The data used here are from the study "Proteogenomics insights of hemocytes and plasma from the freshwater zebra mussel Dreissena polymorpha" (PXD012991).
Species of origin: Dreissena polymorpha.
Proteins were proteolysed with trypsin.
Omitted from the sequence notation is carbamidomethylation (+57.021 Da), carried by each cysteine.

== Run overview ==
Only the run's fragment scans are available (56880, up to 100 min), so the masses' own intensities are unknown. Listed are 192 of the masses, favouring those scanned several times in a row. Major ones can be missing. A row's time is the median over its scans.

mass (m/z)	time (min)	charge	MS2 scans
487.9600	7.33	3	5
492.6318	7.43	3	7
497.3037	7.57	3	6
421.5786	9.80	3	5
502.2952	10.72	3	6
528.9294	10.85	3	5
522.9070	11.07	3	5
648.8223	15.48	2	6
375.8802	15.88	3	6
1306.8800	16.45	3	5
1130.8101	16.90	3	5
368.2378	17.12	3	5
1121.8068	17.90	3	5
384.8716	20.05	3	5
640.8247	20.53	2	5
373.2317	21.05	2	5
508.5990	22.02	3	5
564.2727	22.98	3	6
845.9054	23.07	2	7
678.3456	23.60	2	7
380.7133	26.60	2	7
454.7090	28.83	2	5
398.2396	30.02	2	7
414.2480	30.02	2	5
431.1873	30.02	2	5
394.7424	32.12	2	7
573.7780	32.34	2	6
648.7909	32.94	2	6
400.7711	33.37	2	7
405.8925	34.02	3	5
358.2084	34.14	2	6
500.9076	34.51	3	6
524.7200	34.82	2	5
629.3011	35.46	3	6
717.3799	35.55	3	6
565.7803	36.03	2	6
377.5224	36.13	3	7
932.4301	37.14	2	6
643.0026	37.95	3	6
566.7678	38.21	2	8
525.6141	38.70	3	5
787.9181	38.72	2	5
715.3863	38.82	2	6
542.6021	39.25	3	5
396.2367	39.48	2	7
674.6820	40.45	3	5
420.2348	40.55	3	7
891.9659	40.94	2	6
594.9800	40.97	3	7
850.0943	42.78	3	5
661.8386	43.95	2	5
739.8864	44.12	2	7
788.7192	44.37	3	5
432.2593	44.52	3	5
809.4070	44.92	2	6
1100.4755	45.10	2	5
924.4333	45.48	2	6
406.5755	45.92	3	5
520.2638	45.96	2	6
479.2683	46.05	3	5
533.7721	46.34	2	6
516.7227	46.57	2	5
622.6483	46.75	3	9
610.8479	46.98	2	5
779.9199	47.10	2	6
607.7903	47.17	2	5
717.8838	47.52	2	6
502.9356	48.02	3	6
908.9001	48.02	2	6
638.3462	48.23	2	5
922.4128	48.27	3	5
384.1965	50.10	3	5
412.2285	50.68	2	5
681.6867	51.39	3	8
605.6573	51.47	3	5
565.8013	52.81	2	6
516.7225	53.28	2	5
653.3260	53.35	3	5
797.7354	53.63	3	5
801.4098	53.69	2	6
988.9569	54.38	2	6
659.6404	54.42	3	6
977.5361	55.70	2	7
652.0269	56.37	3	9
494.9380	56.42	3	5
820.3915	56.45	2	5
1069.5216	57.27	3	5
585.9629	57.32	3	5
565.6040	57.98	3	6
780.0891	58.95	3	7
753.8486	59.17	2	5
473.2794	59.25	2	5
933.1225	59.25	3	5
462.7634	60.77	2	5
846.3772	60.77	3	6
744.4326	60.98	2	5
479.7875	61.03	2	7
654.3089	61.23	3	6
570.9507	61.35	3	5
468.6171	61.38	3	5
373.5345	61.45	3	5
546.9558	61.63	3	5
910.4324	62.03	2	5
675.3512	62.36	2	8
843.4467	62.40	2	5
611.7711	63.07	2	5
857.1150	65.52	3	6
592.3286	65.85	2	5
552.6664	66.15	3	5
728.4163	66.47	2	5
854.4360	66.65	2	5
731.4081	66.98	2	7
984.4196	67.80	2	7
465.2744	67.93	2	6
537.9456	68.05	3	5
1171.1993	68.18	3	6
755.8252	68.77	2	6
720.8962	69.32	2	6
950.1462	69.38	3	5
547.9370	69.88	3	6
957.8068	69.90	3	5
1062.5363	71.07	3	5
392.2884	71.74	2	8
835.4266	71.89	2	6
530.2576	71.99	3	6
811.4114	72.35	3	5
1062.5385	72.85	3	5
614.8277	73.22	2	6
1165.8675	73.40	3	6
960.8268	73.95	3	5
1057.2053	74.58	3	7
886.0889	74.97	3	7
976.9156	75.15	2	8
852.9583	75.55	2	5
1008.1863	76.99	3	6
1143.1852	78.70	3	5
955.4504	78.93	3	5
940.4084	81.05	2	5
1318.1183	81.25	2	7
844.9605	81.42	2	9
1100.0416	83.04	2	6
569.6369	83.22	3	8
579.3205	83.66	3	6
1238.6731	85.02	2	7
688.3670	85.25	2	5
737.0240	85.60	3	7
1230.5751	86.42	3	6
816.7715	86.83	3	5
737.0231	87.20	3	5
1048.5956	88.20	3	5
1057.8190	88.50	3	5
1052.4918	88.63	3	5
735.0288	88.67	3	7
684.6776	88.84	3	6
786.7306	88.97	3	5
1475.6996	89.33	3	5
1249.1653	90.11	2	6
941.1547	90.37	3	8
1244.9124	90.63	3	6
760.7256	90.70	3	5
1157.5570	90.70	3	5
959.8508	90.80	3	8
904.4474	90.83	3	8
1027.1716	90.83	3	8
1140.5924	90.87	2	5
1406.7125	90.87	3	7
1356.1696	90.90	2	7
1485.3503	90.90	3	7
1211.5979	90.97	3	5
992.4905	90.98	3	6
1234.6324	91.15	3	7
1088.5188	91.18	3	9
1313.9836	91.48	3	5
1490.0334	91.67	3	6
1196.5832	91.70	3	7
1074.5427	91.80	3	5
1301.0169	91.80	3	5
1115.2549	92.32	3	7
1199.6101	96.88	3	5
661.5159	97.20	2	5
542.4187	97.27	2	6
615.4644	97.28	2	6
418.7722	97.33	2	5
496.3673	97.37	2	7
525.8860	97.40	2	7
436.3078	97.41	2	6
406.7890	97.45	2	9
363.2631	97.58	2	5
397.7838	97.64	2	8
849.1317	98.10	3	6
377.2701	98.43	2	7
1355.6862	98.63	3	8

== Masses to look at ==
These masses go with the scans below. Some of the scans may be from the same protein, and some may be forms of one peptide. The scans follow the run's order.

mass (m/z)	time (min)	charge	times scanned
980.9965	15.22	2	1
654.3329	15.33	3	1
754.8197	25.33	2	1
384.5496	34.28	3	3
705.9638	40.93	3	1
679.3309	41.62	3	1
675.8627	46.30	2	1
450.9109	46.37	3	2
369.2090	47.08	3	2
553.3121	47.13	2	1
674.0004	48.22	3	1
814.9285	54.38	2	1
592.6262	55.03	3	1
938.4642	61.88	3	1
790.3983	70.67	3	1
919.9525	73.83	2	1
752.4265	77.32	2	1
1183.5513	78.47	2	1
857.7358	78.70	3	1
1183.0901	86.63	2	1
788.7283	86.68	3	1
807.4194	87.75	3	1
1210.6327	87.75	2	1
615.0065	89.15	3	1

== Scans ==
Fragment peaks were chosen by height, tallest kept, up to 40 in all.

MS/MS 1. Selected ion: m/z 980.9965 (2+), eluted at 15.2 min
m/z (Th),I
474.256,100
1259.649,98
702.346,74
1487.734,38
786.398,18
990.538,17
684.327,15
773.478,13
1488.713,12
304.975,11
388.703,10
Fragment assignments:
* 474.26 = y4
* 1259.65 = y12
* 702.35 = b8
* 1487.73 = b16
* 684.33 = b8-H2O
Peptide: STAGGAKEPGDTVTSKPTEK - 60%

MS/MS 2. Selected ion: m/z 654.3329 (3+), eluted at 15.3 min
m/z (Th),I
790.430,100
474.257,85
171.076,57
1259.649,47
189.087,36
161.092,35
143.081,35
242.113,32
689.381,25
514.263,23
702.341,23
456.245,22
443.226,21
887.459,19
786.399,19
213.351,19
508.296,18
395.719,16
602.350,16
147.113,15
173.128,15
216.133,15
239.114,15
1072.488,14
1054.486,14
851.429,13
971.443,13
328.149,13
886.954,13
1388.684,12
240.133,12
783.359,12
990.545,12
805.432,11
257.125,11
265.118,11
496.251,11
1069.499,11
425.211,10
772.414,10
Fragment assignments:
* 147.11 = y1
* 474.26 = y4
* 602.35 = y5
* 689.38 = y6
* 790.43 = y7
* 395.72 = y7++
* 990.55 = y9
* 1259.65 = y12
* 1388.68 = y13
* 851.43 = y17++
* 886.95 = y18++
* 189.09 = b2
* 702.34 = b8
* 971.44 = b11
* 1072.49 = b12
* 456.25 = y4-H2O
* 772.41 = y7-H2O
* 171.08 = b2-H2O
* 242.11 = b3-H2O
* 1054.49 = b12-H2O
* 161.09 = a2
* 216.13 = int(SK)
* 257.13 = int(AGGA)
* 328.15 = int(PTE)
* 887.46 = y18++ 13C
Peptide: STAGGAKEPGDTVTSKPTEK - 99%

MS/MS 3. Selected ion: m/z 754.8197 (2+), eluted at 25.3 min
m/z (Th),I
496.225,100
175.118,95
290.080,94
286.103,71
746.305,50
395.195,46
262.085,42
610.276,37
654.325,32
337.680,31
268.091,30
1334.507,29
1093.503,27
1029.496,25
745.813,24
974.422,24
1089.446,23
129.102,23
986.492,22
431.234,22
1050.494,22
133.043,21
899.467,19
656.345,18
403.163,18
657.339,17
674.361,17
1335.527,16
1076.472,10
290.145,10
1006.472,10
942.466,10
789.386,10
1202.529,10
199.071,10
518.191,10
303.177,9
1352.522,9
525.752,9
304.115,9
Fragment assignments:
* 175.12 = y1
* 290.15 = y2
* 674.36 = y5
* 789.39 = y6
* 395.20 = y6++
* 496.23 = y8++
* 610.28 = y10++
* 290.08 = b2
* 403.16 = b3
* 518.19 = b4
* 1334.51 = b11
* 656.35 = y5-H2O
* 974.42 = y8-NH3
* 1089.45 = y9-NH3
* 1202.53 = y10-NH3
* 133.04 = a1
* 262.09 = a2
* 745.81 = precursor-H2O++
* 746.31 = precursor-NH3++
Peptide: CELDSDDEVRDR - 99%

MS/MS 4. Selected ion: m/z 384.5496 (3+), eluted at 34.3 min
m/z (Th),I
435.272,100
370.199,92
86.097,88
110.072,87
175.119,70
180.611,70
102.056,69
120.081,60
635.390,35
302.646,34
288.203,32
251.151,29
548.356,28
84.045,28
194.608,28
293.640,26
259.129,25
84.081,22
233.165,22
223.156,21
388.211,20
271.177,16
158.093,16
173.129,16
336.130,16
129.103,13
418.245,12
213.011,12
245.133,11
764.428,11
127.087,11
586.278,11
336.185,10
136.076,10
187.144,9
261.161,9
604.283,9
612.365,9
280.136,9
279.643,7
Fragment assignments: -
Peptide: unknown

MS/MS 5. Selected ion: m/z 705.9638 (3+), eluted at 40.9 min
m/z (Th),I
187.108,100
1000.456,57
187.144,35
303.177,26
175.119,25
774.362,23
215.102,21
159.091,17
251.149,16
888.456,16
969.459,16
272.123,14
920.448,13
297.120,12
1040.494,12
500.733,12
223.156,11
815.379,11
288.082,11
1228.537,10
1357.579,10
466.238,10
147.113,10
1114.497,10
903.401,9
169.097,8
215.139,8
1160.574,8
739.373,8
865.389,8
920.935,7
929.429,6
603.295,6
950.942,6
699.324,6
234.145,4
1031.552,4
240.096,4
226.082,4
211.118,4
Fragment assignments:
* 175.12 = y1
* 303.18 = y2
* 466.24 = y3
* 603.30 = y4
* 774.36 = y6
* 903.40 = y7
* 1000.46 = y8
* 500.73 = y8++
* 1114.50 = y9
* 1228.54 = y10
* 1357.58 = y11
* 215.10 = b2
* 272.12 = b3
* 187.11 = a2
* 288.08 = int(GDD)
* 159.09 = imm(W)
Peptide: DVGDDAWENNPEGNHYQR - 99%

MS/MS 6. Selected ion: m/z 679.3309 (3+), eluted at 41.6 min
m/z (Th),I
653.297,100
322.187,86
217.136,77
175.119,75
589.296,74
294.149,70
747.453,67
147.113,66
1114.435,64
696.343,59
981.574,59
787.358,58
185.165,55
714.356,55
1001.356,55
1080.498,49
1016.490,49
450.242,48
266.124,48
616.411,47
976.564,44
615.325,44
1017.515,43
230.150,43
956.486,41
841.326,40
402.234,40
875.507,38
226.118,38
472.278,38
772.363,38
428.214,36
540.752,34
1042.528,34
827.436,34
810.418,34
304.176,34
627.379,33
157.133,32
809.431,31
Fragment assignments:
* 147.11 = y1
* 294.15 = y2
* 653.30 = y5
* 1080.50 = y9
* 540.75 = y9++
* 322.19 = b3
* 450.24 = b4
* 714.36 = b6
* 827.44 = b7
* 956.49 = b8
* 230.15 = y2-CH4SO
* 589.30 = y5-CH4SO
* 304.18 = b3-H2O
* 696.34 = b6-H2O
* 809.43 = b7-H2O
* 810.42 = b7-NH3
* 157.13 = a2
* 428.21 = int(PSDK)
Peptide: ALHQYTLEPSDKPFDM[Oxidation]K - 99%

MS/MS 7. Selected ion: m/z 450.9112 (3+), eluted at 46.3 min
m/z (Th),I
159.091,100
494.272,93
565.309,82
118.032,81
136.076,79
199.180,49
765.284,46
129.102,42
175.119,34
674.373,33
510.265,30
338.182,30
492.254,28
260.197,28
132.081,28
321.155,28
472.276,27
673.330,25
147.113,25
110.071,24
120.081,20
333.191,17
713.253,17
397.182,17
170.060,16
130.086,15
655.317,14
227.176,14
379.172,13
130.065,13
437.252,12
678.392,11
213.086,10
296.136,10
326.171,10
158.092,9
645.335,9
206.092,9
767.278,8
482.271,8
Fragment assignments:
* 175.12 = y1
* 338.18 = y2
* 437.25 = y3
* 494.27 = y4
* 565.31 = y5
* 678.39 = y6
* 296.14 = b3
* 397.18 = b4
* 510.27 = b5
* 673.33 = b6
* 158.09 = y1-NH3
* 321.16 = y2-NH3
* 379.17 = b4-H2O
* 492.25 = b5-H2O
* 655.32 = b6-H2O
* 482.27 = a5
* 645.34 = a6
* 110.07 = imm(H)
* 136.08 = imm(Y)
Peptide: SAHTLYLAGVYR - 99%

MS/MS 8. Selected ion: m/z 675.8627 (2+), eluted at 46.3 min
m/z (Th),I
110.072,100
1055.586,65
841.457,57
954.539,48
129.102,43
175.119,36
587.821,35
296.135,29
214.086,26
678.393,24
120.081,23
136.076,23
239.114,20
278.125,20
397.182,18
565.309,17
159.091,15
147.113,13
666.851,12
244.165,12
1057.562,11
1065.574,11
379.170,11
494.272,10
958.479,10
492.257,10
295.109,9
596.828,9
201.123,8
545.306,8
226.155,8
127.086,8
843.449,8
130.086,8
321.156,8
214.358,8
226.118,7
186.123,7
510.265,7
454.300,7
The same neutral mass as scan 7, in a different charge state and at about the same time. Recurring here: that scan's b3, b4, b5, y1, y4, y5 and y6.
Fragment assignments:
* 175.12 = y1
* 494.27 = y4
* 565.31 = y5
* 678.39 = y6
* 841.46 = y7
* 954.54 = y8
* 1055.59 = y9
* 596.83 = y10++
* 296.14 = b3
* 397.18 = b4
* 510.27 = b5
* 321.16 = y2-NH3
* 587.82 = y10-H2O++
* 278.13 = b3-H2O
* 379.17 = b4-H2O
* 492.26 = b5-H2O
* 666.85 = precursor-H2O++
* 239.11 = int(HT)
* 110.07 = imm(H)
* 136.08 = imm(Y)
Peptide: SAHTLYLAGVYR - 99%

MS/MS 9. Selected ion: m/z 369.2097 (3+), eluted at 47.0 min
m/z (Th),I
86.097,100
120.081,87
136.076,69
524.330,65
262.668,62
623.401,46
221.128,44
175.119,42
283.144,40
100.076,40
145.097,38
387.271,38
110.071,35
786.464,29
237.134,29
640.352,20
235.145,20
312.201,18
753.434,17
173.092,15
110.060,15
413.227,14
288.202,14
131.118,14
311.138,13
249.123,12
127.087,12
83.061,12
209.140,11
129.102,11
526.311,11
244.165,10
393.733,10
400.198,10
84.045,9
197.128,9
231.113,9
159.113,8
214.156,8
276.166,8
Fragment assignments:
* 175.12 = y1
* 288.20 = y2
* 387.27 = y3
* 524.33 = y4
* 262.67 = y4++
* 623.40 = y5
* 312.20 = y5++
* 786.46 = y6
* 393.73 = y6++
* 173.09 = b2
* 145.10 = a2
* 209.14 = int(VH-CO)
* 221.13 = int(TF-CO)
* 231.11 = int(TF-H2O)
* 237.13 = int(VH)
* 249.12 = int(TF)
* 283.14 = int(FY-CO)
* 311.14 = int(FY)
* 400.20 = int(YVH)
* 86.10 = imm(L/I)
* 110.07 = imm(H)
* 120.08 = imm(F)
* 136.08 = imm(Y)
Peptide: ATFYVHVLR - 99%

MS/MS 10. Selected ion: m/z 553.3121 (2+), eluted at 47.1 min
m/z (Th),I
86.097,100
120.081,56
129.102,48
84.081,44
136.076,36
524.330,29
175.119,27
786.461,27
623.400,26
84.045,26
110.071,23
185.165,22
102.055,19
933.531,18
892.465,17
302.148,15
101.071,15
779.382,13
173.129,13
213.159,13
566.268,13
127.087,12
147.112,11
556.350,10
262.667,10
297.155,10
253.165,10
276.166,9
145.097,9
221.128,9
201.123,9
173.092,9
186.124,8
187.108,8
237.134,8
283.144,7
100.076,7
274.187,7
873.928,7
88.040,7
The same neutral mass as scan 9, in a different charge state and at about the same time. The peaks in common include scan 9's b2, y1, y4, y4++, y5 and y6.
Fragment assignments:
* 175.12 = y1
* 524.33 = y4
* 262.67 = y4++
* 623.40 = y5
* 786.46 = y6
* 933.53 = y7
* 173.09 = b2
* 302.15 = b3-H2O
* 145.10 = a2
* 185.17 = int(VL-CO)
* 213.16 = int(VL)
* 237.13 = int(VH)
* 86.10 = imm(L/I)
* 110.07 = imm(H)
* 120.08 = imm(F)
* 136.08 = imm(Y)
Peptide: ATFYVHVLR - 99%

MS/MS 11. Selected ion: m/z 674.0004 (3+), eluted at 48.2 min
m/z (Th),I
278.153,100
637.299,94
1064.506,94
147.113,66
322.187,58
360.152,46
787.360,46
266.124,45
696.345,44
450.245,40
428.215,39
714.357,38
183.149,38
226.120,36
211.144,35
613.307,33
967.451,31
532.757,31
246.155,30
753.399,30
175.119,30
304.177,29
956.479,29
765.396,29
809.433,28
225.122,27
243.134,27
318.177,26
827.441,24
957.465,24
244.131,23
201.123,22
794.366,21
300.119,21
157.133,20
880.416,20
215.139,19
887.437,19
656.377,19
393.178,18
Relative to scan 6, this peptide measures about 15.99 Da lighter. Recurring here: scan 6's b3, b4, b6, b7, b8 and y1. Shifted by that mass, divided by the ion's charge: scan 6's y2 to 278.15, y5 to 637.30, y9 to 1064.51, y9++ to 532.76.
Fragment assignments:
* 147.11 = y1
* 278.15 = y2
* 393.18 = y3
* 637.30 = y5
* 765.40 = y6
* 880.42 = y7
* 967.45 = y8
* 1064.51 = y9
* 532.76 = y9++
* 322.19 = b3
* 450.25 = b4
* 613.31 = b5
* 714.36 = b6
* 827.44 = b7
* 956.48 = b8
* 304.18 = b3-H2O
* 696.35 = b6-H2O
* 809.43 = b7-H2O
* 157.13 = a2
* 215.14 = int(TL)
* 225.12 = int(LE-H2O)
* 243.13 = int(LE)
* 266.12 = int(HQ)
* 300.12 = int(PSD)
* 360.15 = int(PFD)
* 428.22 = int(PSDK)
Peptide: ALHQYTLEPSDKPFDMK - 99%

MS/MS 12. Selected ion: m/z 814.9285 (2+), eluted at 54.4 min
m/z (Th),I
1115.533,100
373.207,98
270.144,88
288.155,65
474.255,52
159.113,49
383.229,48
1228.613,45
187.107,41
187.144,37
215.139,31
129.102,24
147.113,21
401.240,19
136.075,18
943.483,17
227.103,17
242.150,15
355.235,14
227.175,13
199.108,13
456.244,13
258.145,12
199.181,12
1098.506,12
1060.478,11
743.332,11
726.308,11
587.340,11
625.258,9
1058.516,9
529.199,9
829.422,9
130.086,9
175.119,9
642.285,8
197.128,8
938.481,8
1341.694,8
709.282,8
Fragment assignments:
* 147.11 = y1
* 373.21 = y3
* 474.26 = y4
* 587.34 = y5
* 943.48 = y8
* 1058.52 = y9
* 1115.53 = y10
* 1228.61 = y11
* 1341.69 = y12
* 187.11 = b2
* 288.16 = b3
* 401.24 = b4
* 129.10 = y1-H2O
* 130.09 = y1-NH3
* 258.15 = y2-H2O
* 456.24 = y4-H2O
* 1098.51 = y10-NH3
* 270.14 = b3-H2O
* 383.23 = b4-H2O
* 159.11 = a2
* 187.14 = int(TL-CO)
* 197.13 = int(TL-H2O)
* 199.11 = int(TP)
* 199.18 = int(LL-CO)
* 215.14 = int(TL)
* 227.10 = int(PE)
* 227.18 = int(LL)
* 242.15 = int(QI)
Peptide: SVTLLGDNNQITPEK - 75%

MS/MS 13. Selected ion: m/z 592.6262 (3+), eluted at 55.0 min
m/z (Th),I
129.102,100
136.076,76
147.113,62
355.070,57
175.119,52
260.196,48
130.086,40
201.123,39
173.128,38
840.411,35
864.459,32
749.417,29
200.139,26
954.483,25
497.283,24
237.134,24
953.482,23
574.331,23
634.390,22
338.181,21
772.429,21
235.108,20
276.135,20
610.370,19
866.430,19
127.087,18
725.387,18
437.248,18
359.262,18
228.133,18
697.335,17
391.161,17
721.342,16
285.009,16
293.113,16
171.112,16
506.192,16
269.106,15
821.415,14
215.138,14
Fragment assignments:
* 147.11 = y1
* 260.20 = y2
* 359.26 = y3
* 634.39 = y5
* 749.42 = y6
* 201.12 = b2
* 437.25 = b4
* 697.34 = b6
* 129.10 = y1-H2O
* 130.09 = y1-NH3
* 173.13 = a2
* 338.18 = int(TVH)
* 391.16 = int(DFQ)
Peptide: VTVHMENTDDFQVLK - 99%

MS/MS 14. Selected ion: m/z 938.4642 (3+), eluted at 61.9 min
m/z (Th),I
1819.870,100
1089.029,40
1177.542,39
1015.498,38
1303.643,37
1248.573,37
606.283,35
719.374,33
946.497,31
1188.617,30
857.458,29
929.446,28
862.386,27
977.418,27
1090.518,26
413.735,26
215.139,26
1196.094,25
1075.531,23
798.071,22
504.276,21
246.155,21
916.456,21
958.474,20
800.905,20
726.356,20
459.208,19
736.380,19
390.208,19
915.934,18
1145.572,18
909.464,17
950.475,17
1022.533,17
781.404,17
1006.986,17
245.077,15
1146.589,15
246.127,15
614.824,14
Fragment assignments:
* 390.21 = y3
* 606.28 = y5
* 719.37 = y6
* 946.50 = y8
* 1075.53 = y9
* 1188.62 = y10
* 1303.64 = y11
* 1022.53 = b10
Peptide: VAM[Oxidation]KHPAAVTTCNLDLENLITDTNR - 90%

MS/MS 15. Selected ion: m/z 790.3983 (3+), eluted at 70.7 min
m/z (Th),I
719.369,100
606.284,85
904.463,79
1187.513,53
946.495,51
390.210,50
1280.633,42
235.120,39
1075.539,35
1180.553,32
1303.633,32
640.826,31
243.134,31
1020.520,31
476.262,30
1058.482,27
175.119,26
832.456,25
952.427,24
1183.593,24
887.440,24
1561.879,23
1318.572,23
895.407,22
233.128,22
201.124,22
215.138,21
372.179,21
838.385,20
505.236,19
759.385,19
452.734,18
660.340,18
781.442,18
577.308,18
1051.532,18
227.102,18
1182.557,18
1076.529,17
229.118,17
Fragment assignments:
* 175.12 = y1
* 390.21 = y3
* 505.24 = y4
* 606.28 = y5
* 719.37 = y6
* 832.46 = y7
* 946.50 = y8
* 1075.54 = y9
* 235.12 = b2
* 476.26 = b5
* 577.31 = b6
* 838.39 = b8
* 952.43 = b9
* 1180.55 = b11
* 660.34 = b7-H2O
* 201.12 = int(VT)
* 215.14 = int(IT)
* 229.12 = int(LD)
* 243.13 = int(LE)
Peptide: HPAAVTTCNLDLENLITDTNR with an M+1 precursor - 90%

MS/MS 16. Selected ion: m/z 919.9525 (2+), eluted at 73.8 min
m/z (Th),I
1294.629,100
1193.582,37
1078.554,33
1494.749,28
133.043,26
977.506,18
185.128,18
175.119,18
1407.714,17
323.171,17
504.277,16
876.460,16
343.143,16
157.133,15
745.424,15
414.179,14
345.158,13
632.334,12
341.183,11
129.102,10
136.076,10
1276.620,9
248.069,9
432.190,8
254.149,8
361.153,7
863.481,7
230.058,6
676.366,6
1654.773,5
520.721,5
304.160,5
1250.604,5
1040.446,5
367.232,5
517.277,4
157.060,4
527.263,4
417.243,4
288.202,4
Fragment assignments:
* 175.12 = y1
* 304.16 = y2
* 417.24 = y3
* 504.28 = y4
* 632.33 = y5
* 745.42 = y6
* 876.46 = y7
* 977.51 = y8
* 1078.55 = y9
* 1193.58 = y10
* 1294.63 = y11
* 1407.71 = y12
* 1494.75 = y13
* 1654.77 = y14
* 185.13 = b2
* 345.16 = b3
* 432.19 = b4
* 1276.62 = y11-H2O
* 414.18 = b4-H2O
* 527.26 = b5-H2O
* 157.13 = a2
* 230.06 = int(CS-H2O)
* 248.07 = int(CS)
* 343.14 = int(LCS-H2O)
* 361.15 = int(LCS)
* 133.04 = imm(C(cam))
Peptide: ALCSITDTTMLQSIER - 99%

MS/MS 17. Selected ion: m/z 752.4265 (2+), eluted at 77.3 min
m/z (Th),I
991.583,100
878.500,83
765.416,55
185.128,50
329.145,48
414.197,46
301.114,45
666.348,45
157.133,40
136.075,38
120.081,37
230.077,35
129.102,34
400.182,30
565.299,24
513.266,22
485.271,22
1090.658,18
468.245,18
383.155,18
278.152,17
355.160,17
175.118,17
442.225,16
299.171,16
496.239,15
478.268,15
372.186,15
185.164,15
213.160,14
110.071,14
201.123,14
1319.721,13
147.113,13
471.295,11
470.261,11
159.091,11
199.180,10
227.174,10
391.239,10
Fragment assignments:
* 147.11 = y1
* 278.15 = y2
* 391.24 = y3
* 478.27 = y4
* 565.30 = y5
* 666.35 = y6
* 765.42 = y7
* 878.50 = y8
* 991.58 = y9
* 1090.66 = y10
* 1319.72 = y12
* 185.13 = b2
* 299.17 = b3
* 414.20 = b4
* 513.27 = b5
* 129.10 = y1-H2O
* 496.24 = b5-NH3
* 157.13 = a2
* 485.27 = a5
* 185.16 = int(VI-CO)
* 199.18 = int(II-CO)
* 201.12 = int(VT)
* 213.16 = int(VI)
* 227.17 = int(II)
* 230.08 = int(ND)
* 301.11 = int(AND)
* 329.15 = int(NDV)
* 400.18 = int(ANDV)
* 442.23 = int(NDVI)
Peptide: IANDVIIVTSSLMK - 99%

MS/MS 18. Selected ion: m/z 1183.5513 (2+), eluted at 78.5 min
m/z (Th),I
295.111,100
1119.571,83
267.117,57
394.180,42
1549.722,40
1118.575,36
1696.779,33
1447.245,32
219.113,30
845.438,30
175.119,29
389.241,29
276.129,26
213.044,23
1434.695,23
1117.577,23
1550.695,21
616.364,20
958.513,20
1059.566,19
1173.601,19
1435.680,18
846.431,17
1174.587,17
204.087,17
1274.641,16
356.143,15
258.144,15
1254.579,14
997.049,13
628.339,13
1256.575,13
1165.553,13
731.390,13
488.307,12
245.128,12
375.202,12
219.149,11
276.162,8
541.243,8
Fragment assignments:
* 389.24 = y3
* 488.31 = y4
* 616.36 = y5
* 731.39 = y6
* 845.44 = y7
* 958.51 = y8
* 1059.57 = y9
* 1173.60 = y10
* 1274.64 = y11
* 1434.70 = y12
* 1549.72 = y13
* 1696.78 = y14
* 295.11 = b2
* 394.18 = b3
* 541.24 = b4
* 258.14 = y2-H2O
* 267.12 = a2
* 375.20 = int(VFQ)
Peptide: YMVFQFDCTNTLNDQVLEK with an M+1 precursor - 99%

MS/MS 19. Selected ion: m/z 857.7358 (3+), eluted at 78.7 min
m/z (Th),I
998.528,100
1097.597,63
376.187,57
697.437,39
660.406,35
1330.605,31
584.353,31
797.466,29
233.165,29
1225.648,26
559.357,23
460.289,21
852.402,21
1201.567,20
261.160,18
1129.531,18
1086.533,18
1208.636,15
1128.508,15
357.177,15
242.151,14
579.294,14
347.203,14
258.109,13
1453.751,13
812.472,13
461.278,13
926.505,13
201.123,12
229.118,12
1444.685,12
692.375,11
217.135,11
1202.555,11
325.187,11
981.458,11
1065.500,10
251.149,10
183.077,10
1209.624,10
Fragment assignments:
* 347.20 = y3
* 460.29 = y4
* 559.36 = y5
* 660.41 = y6
* 797.47 = y7
* 926.51 = y8
* 1086.53 = y9
* 1201.57 = y10
* 1330.61 = y11
* 1065.50 = y17++
* 258.11 = b3
* 579.29 = b6
* 692.38 = b7
* 852.40 = b8
* 981.46 = b9
* 1128.51 = b10
* 183.08 = b2-H2O
* 242.15 = int(AGL)
Peptide: EAGLAHLCEFIEDCEHTVLATR - 99%

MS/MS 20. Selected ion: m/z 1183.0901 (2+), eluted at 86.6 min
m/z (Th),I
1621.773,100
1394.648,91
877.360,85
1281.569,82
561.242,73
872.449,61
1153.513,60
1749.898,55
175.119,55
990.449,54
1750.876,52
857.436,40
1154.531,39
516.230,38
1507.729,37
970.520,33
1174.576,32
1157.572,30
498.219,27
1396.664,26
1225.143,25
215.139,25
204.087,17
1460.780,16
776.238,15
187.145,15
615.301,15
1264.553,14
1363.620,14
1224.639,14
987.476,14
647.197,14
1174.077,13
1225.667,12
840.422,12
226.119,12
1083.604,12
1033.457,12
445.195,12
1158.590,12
Fragment assignments:
* 175.12 = y1
* 561.24 = y4
* 877.36 = y7
* 990.45 = y8
* 1153.51 = y9
* 1281.57 = y10
* 1394.65 = y11
* 1507.73 = y12
* 1621.77 = y13
* 1749.90 = y14
* 215.14 = b2
* 445.20 = b4
* 516.23 = b5
* 615.30 = b6
* 857.44 = b8
* 970.52 = b9
* 1083.60 = b10
* 1264.55 = y10-NH3
* 498.22 = b5-H2O
* 840.42 = b8-NH3
* 187.15 = a2
* 1174.08 = precursor-NH3++
* 226.12 = int(QP)
* 1174.58 = precursor-NH3++ 13C
Peptide: TLDDAVKNIIQYLGMQPCER with an M+1 precursor - 99%

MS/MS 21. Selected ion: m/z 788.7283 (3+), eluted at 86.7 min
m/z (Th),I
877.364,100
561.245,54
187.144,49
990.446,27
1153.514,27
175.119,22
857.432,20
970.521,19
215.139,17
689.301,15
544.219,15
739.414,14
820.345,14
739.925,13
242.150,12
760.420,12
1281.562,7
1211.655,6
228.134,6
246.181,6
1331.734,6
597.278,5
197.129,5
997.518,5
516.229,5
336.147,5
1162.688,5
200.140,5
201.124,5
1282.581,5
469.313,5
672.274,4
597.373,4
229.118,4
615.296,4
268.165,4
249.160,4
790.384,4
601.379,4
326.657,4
Fragment assignments:
* 175.12 = y1
* 561.25 = y4
* 689.30 = y5
* 820.35 = y6
* 877.36 = y7
* 990.45 = y8
* 1153.51 = y9
* 1281.56 = y10
* 215.14 = b2
* 516.23 = b5
* 615.30 = b6
* 857.43 = b8
* 970.52 = b9
* 1211.66 = b11
* 544.22 = y4-NH3
* 672.27 = y5-NH3
* 336.15 = y5-H2O++
* 197.13 = b2-H2O
* 597.28 = b6-H2O
* 187.14 = a2
* 200.14 = int(NI-CO)
* 201.12 = int(LD-CO)
* 228.13 = int(NI)
* 229.12 = int(LD)
* 242.15 = int(IQ)
* 469.31 = int(KNII)
Peptide: TLDDAVKNIIQYLGMQPCER - 99%

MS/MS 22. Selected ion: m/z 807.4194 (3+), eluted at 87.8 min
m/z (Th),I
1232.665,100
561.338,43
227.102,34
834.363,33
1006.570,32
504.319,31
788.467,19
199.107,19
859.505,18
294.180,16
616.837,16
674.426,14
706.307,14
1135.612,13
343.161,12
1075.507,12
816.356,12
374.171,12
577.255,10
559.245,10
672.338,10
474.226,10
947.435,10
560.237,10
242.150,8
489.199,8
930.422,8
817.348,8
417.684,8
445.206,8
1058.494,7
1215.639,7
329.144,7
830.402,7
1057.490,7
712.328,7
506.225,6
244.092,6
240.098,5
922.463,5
Fragment assignments:
* 294.18 = y2
* 504.32 = y4
* 561.34 = y5
* 674.43 = y6
* 788.47 = y7
* 859.51 = y8
* 1006.57 = y9
* 1135.61 = y10
* 1232.67 = y11
* 616.84 = y11++
* 244.09 = b2
* 343.16 = b3
* 506.23 = b4
* 577.26 = b5
* 706.31 = b6
* 834.36 = b7
* 947.44 = b8
* 1075.51 = b10
* 1215.64 = y11-NH3
* 489.20 = b4-NH3
* 559.25 = b5-H2O
* 560.24 = b5-NH3
* 816.36 = b7-H2O
* 930.42 = b8-NH3
* 1057.49 = b10-H2O
* 199.11 = int(PE-CO)
* 227.10 = int(PE)
* 242.15 = int(QL)
* 329.14 = int(AEQ)
* 374.17 = int(PEF)
* 445.21 = int(PEFA)
* 672.34 = int(PEFANL)
* 1058.49 = b10-H2O 13C
Peptide: QDVYAEQLAGIPEFANLGPLFK - 99%

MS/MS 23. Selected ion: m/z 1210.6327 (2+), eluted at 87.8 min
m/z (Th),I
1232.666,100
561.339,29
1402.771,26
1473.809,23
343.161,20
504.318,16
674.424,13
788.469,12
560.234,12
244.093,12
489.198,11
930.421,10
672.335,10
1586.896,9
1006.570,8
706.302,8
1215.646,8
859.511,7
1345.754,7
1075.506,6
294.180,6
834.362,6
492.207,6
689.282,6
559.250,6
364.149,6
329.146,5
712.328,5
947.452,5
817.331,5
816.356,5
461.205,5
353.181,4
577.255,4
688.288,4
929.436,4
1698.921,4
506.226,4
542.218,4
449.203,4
Same neutral mass as scan 22, at another charge and at about the same time. Shared peaks include that scan's y2, y4, y5, y6, y7, y8, y9 and y11.
Fragment assignments:
* 294.18 = y2
* 504.32 = y4
* 561.34 = y5
* 674.42 = y6
* 788.47 = y7
* 859.51 = y8
* 1006.57 = y9
* 1232.67 = y11
* 1345.75 = y12
* 1402.77 = y13
* 1473.81 = y14
* 1586.90 = y15
* 244.09 = b2
* 343.16 = b3
* 506.23 = b4
* 706.30 = b6
* 834.36 = b7
* 947.45 = b8
* 1075.51 = b10
* 1215.65 = y11-NH3
* 489.20 = b4-NH3
* 559.25 = b5-H2O
* 560.23 = b5-NH3
* 688.29 = b6-H2O
* 689.28 = b6-NH3
* 816.36 = b7-H2O
* 817.33 = b7-NH3
* 929.44 = b8-H2O
* 930.42 = b8-NH3
* 329.15 = int(AEQ)
* 364.15 = int(YAE)
* 449.20 = int(DVYA)
* 492.21 = int(YAEQ)
* 672.34 = int(PEFANL)
Peptide: QDVYAEQLAGIPEFANLGPLFK - 99%

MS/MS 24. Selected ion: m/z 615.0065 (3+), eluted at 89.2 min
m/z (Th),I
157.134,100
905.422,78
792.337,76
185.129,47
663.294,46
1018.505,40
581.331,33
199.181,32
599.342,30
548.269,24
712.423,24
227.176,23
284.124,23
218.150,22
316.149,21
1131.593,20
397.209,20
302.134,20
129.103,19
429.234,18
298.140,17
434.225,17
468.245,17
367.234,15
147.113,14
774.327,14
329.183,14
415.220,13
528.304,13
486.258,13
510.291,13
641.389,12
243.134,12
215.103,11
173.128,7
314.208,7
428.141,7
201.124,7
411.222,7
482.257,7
Fragment assignments:
* 147.11 = y1
* 218.15 = y2
* 434.23 = y4
* 548.27 = y5
* 663.29 = y6
* 792.34 = y7
* 905.42 = y8
* 1018.51 = y9
* 1131.59 = y10
* 185.13 = b2
* 486.26 = b5
* 599.34 = b6
* 712.42 = b7
* 129.10 = y1-H2O
* 201.12 = y2-NH3
* 329.18 = y3-H2O
* 774.33 = y7-H2O
* 468.25 = b5-H2O
* 581.33 = b6-H2O
* 157.13 = a2
* 199.18 = int(II-CO)
* 215.10 = int(VD)
* 227.18 = int(II)
* 243.13 = int(IE)
* 284.12 = int(VDS-H2O)
* 298.14 = int(DSI-H2O)
* 302.13 = int(VDS)
* 314.21 = int(SII)
* 316.15 = int(DSI)
* 415.22 = int(IVDS)
* 429.23 = int(DSII)
Peptide: AIVDSIIIIIEDNSEAK - 99%

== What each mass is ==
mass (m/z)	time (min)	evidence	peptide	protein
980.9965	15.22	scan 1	STAGGAKEPGDTVTSKPTEK (uncertain)	Coatomer subunit gamma (A0A9D4JYQ5), if the peptide is right
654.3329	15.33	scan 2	STAGGAKEPGDTVTSKPTEK	Coatomer subunit gamma (A0A9D4JYQ5)
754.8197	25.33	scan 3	CELDSDDEVRDR	Coatomer subunit gamma (A0A9D4JYQ5)
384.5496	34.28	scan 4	not assigned	-
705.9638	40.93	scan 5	DVGDDAWENNPEGNHYQR	Apple domain-containing protein (A0A9D3YQX1)
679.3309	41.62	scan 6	ALHQYTLEPSDKPFDM[Oxidation]K	Coatomer subunit gamma (A0A9D4JYQ5)
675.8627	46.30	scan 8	SAHTLYLAGVYR	Coatomer subunit gamma (A0A9D4JYQ5)
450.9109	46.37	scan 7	SAHTLYLAGVYR	Coatomer subunit gamma (A0A9D4JYQ5)
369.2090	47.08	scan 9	ATFYVHVLR	Coatomer subunit gamma (A0A9D4JYQ5)
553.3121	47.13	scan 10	ATFYVHVLR	Coatomer subunit gamma (A0A9D4JYQ5)
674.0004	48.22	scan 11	ALHQYTLEPSDKPFDMK	Coatomer subunit gamma (A0A9D4JYQ5)
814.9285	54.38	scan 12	SVTLLGDNNQITPEK (uncertain)	-
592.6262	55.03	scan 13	VTVHMENTDDFQVLK	Coatomer subunit gamma (A0A9D4JYQ5)
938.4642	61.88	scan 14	VAM[Oxidation]KHPAAVTTCNLDLENLITDTNR	Coatomer subunit gamma (A0A9D4JYQ5)
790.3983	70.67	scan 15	HPAAVTTCNLDLENLITDTNR with an M+1 precursor	Coatomer subunit gamma (A0A9D4JYQ5)
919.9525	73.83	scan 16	ALCSITDTTMLQSIER	Coatomer subunit gamma (A0A9D4JYQ5)
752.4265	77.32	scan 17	IANDVIIVTSSLMK	Coatomer subunit gamma (A0A9D4JYQ5)
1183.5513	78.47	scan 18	YMVFQFDCTNTLNDQVLEK with an M+1 precursor	Coatomer subunit gamma (A0A9D4JYQ5)
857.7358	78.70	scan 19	EAGLAHLCEFIEDCEHTVLATR	Coatomer subunit gamma (A0A9D4JYQ5)
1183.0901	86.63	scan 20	TLDDAVKNIIQYLGMQPCER with an M+1 precursor	Coatomer subunit gamma (A0A9D4JYQ5)
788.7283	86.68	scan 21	TLDDAVKNIIQYLGMQPCER	Coatomer subunit gamma (A0A9D4JYQ5)
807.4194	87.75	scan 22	QDVYAEQLAGIPEFANLGPLFK	Coatomer subunit gamma (A0A9D4JYQ5)
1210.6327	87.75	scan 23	QDVYAEQLAGIPEFANLGPLFK	Coatomer subunit gamma (A0A9D4JYQ5)
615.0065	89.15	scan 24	AIVDSIIIIIEDNSEAK	Coatomer subunit gamma (A0A9D4JYQ5)

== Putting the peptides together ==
- Scans 2, 3, 6, 7, 8, 9, 10, 11, 13, 14, 15, 16, 17, 18, 19, 20, 21, 22, 23 and 24: 15 peptides of Coatomer subunit gamma (DPMN_129937, A0A9D4JYQ5). These scans cover residues 46-59, 75-90, 262-286, 364-402, 464-484, 509-525, 539-558, 564-585, 612-645, 749-768 and 777-788 of its 828 residues. Scan 1 may belong here too.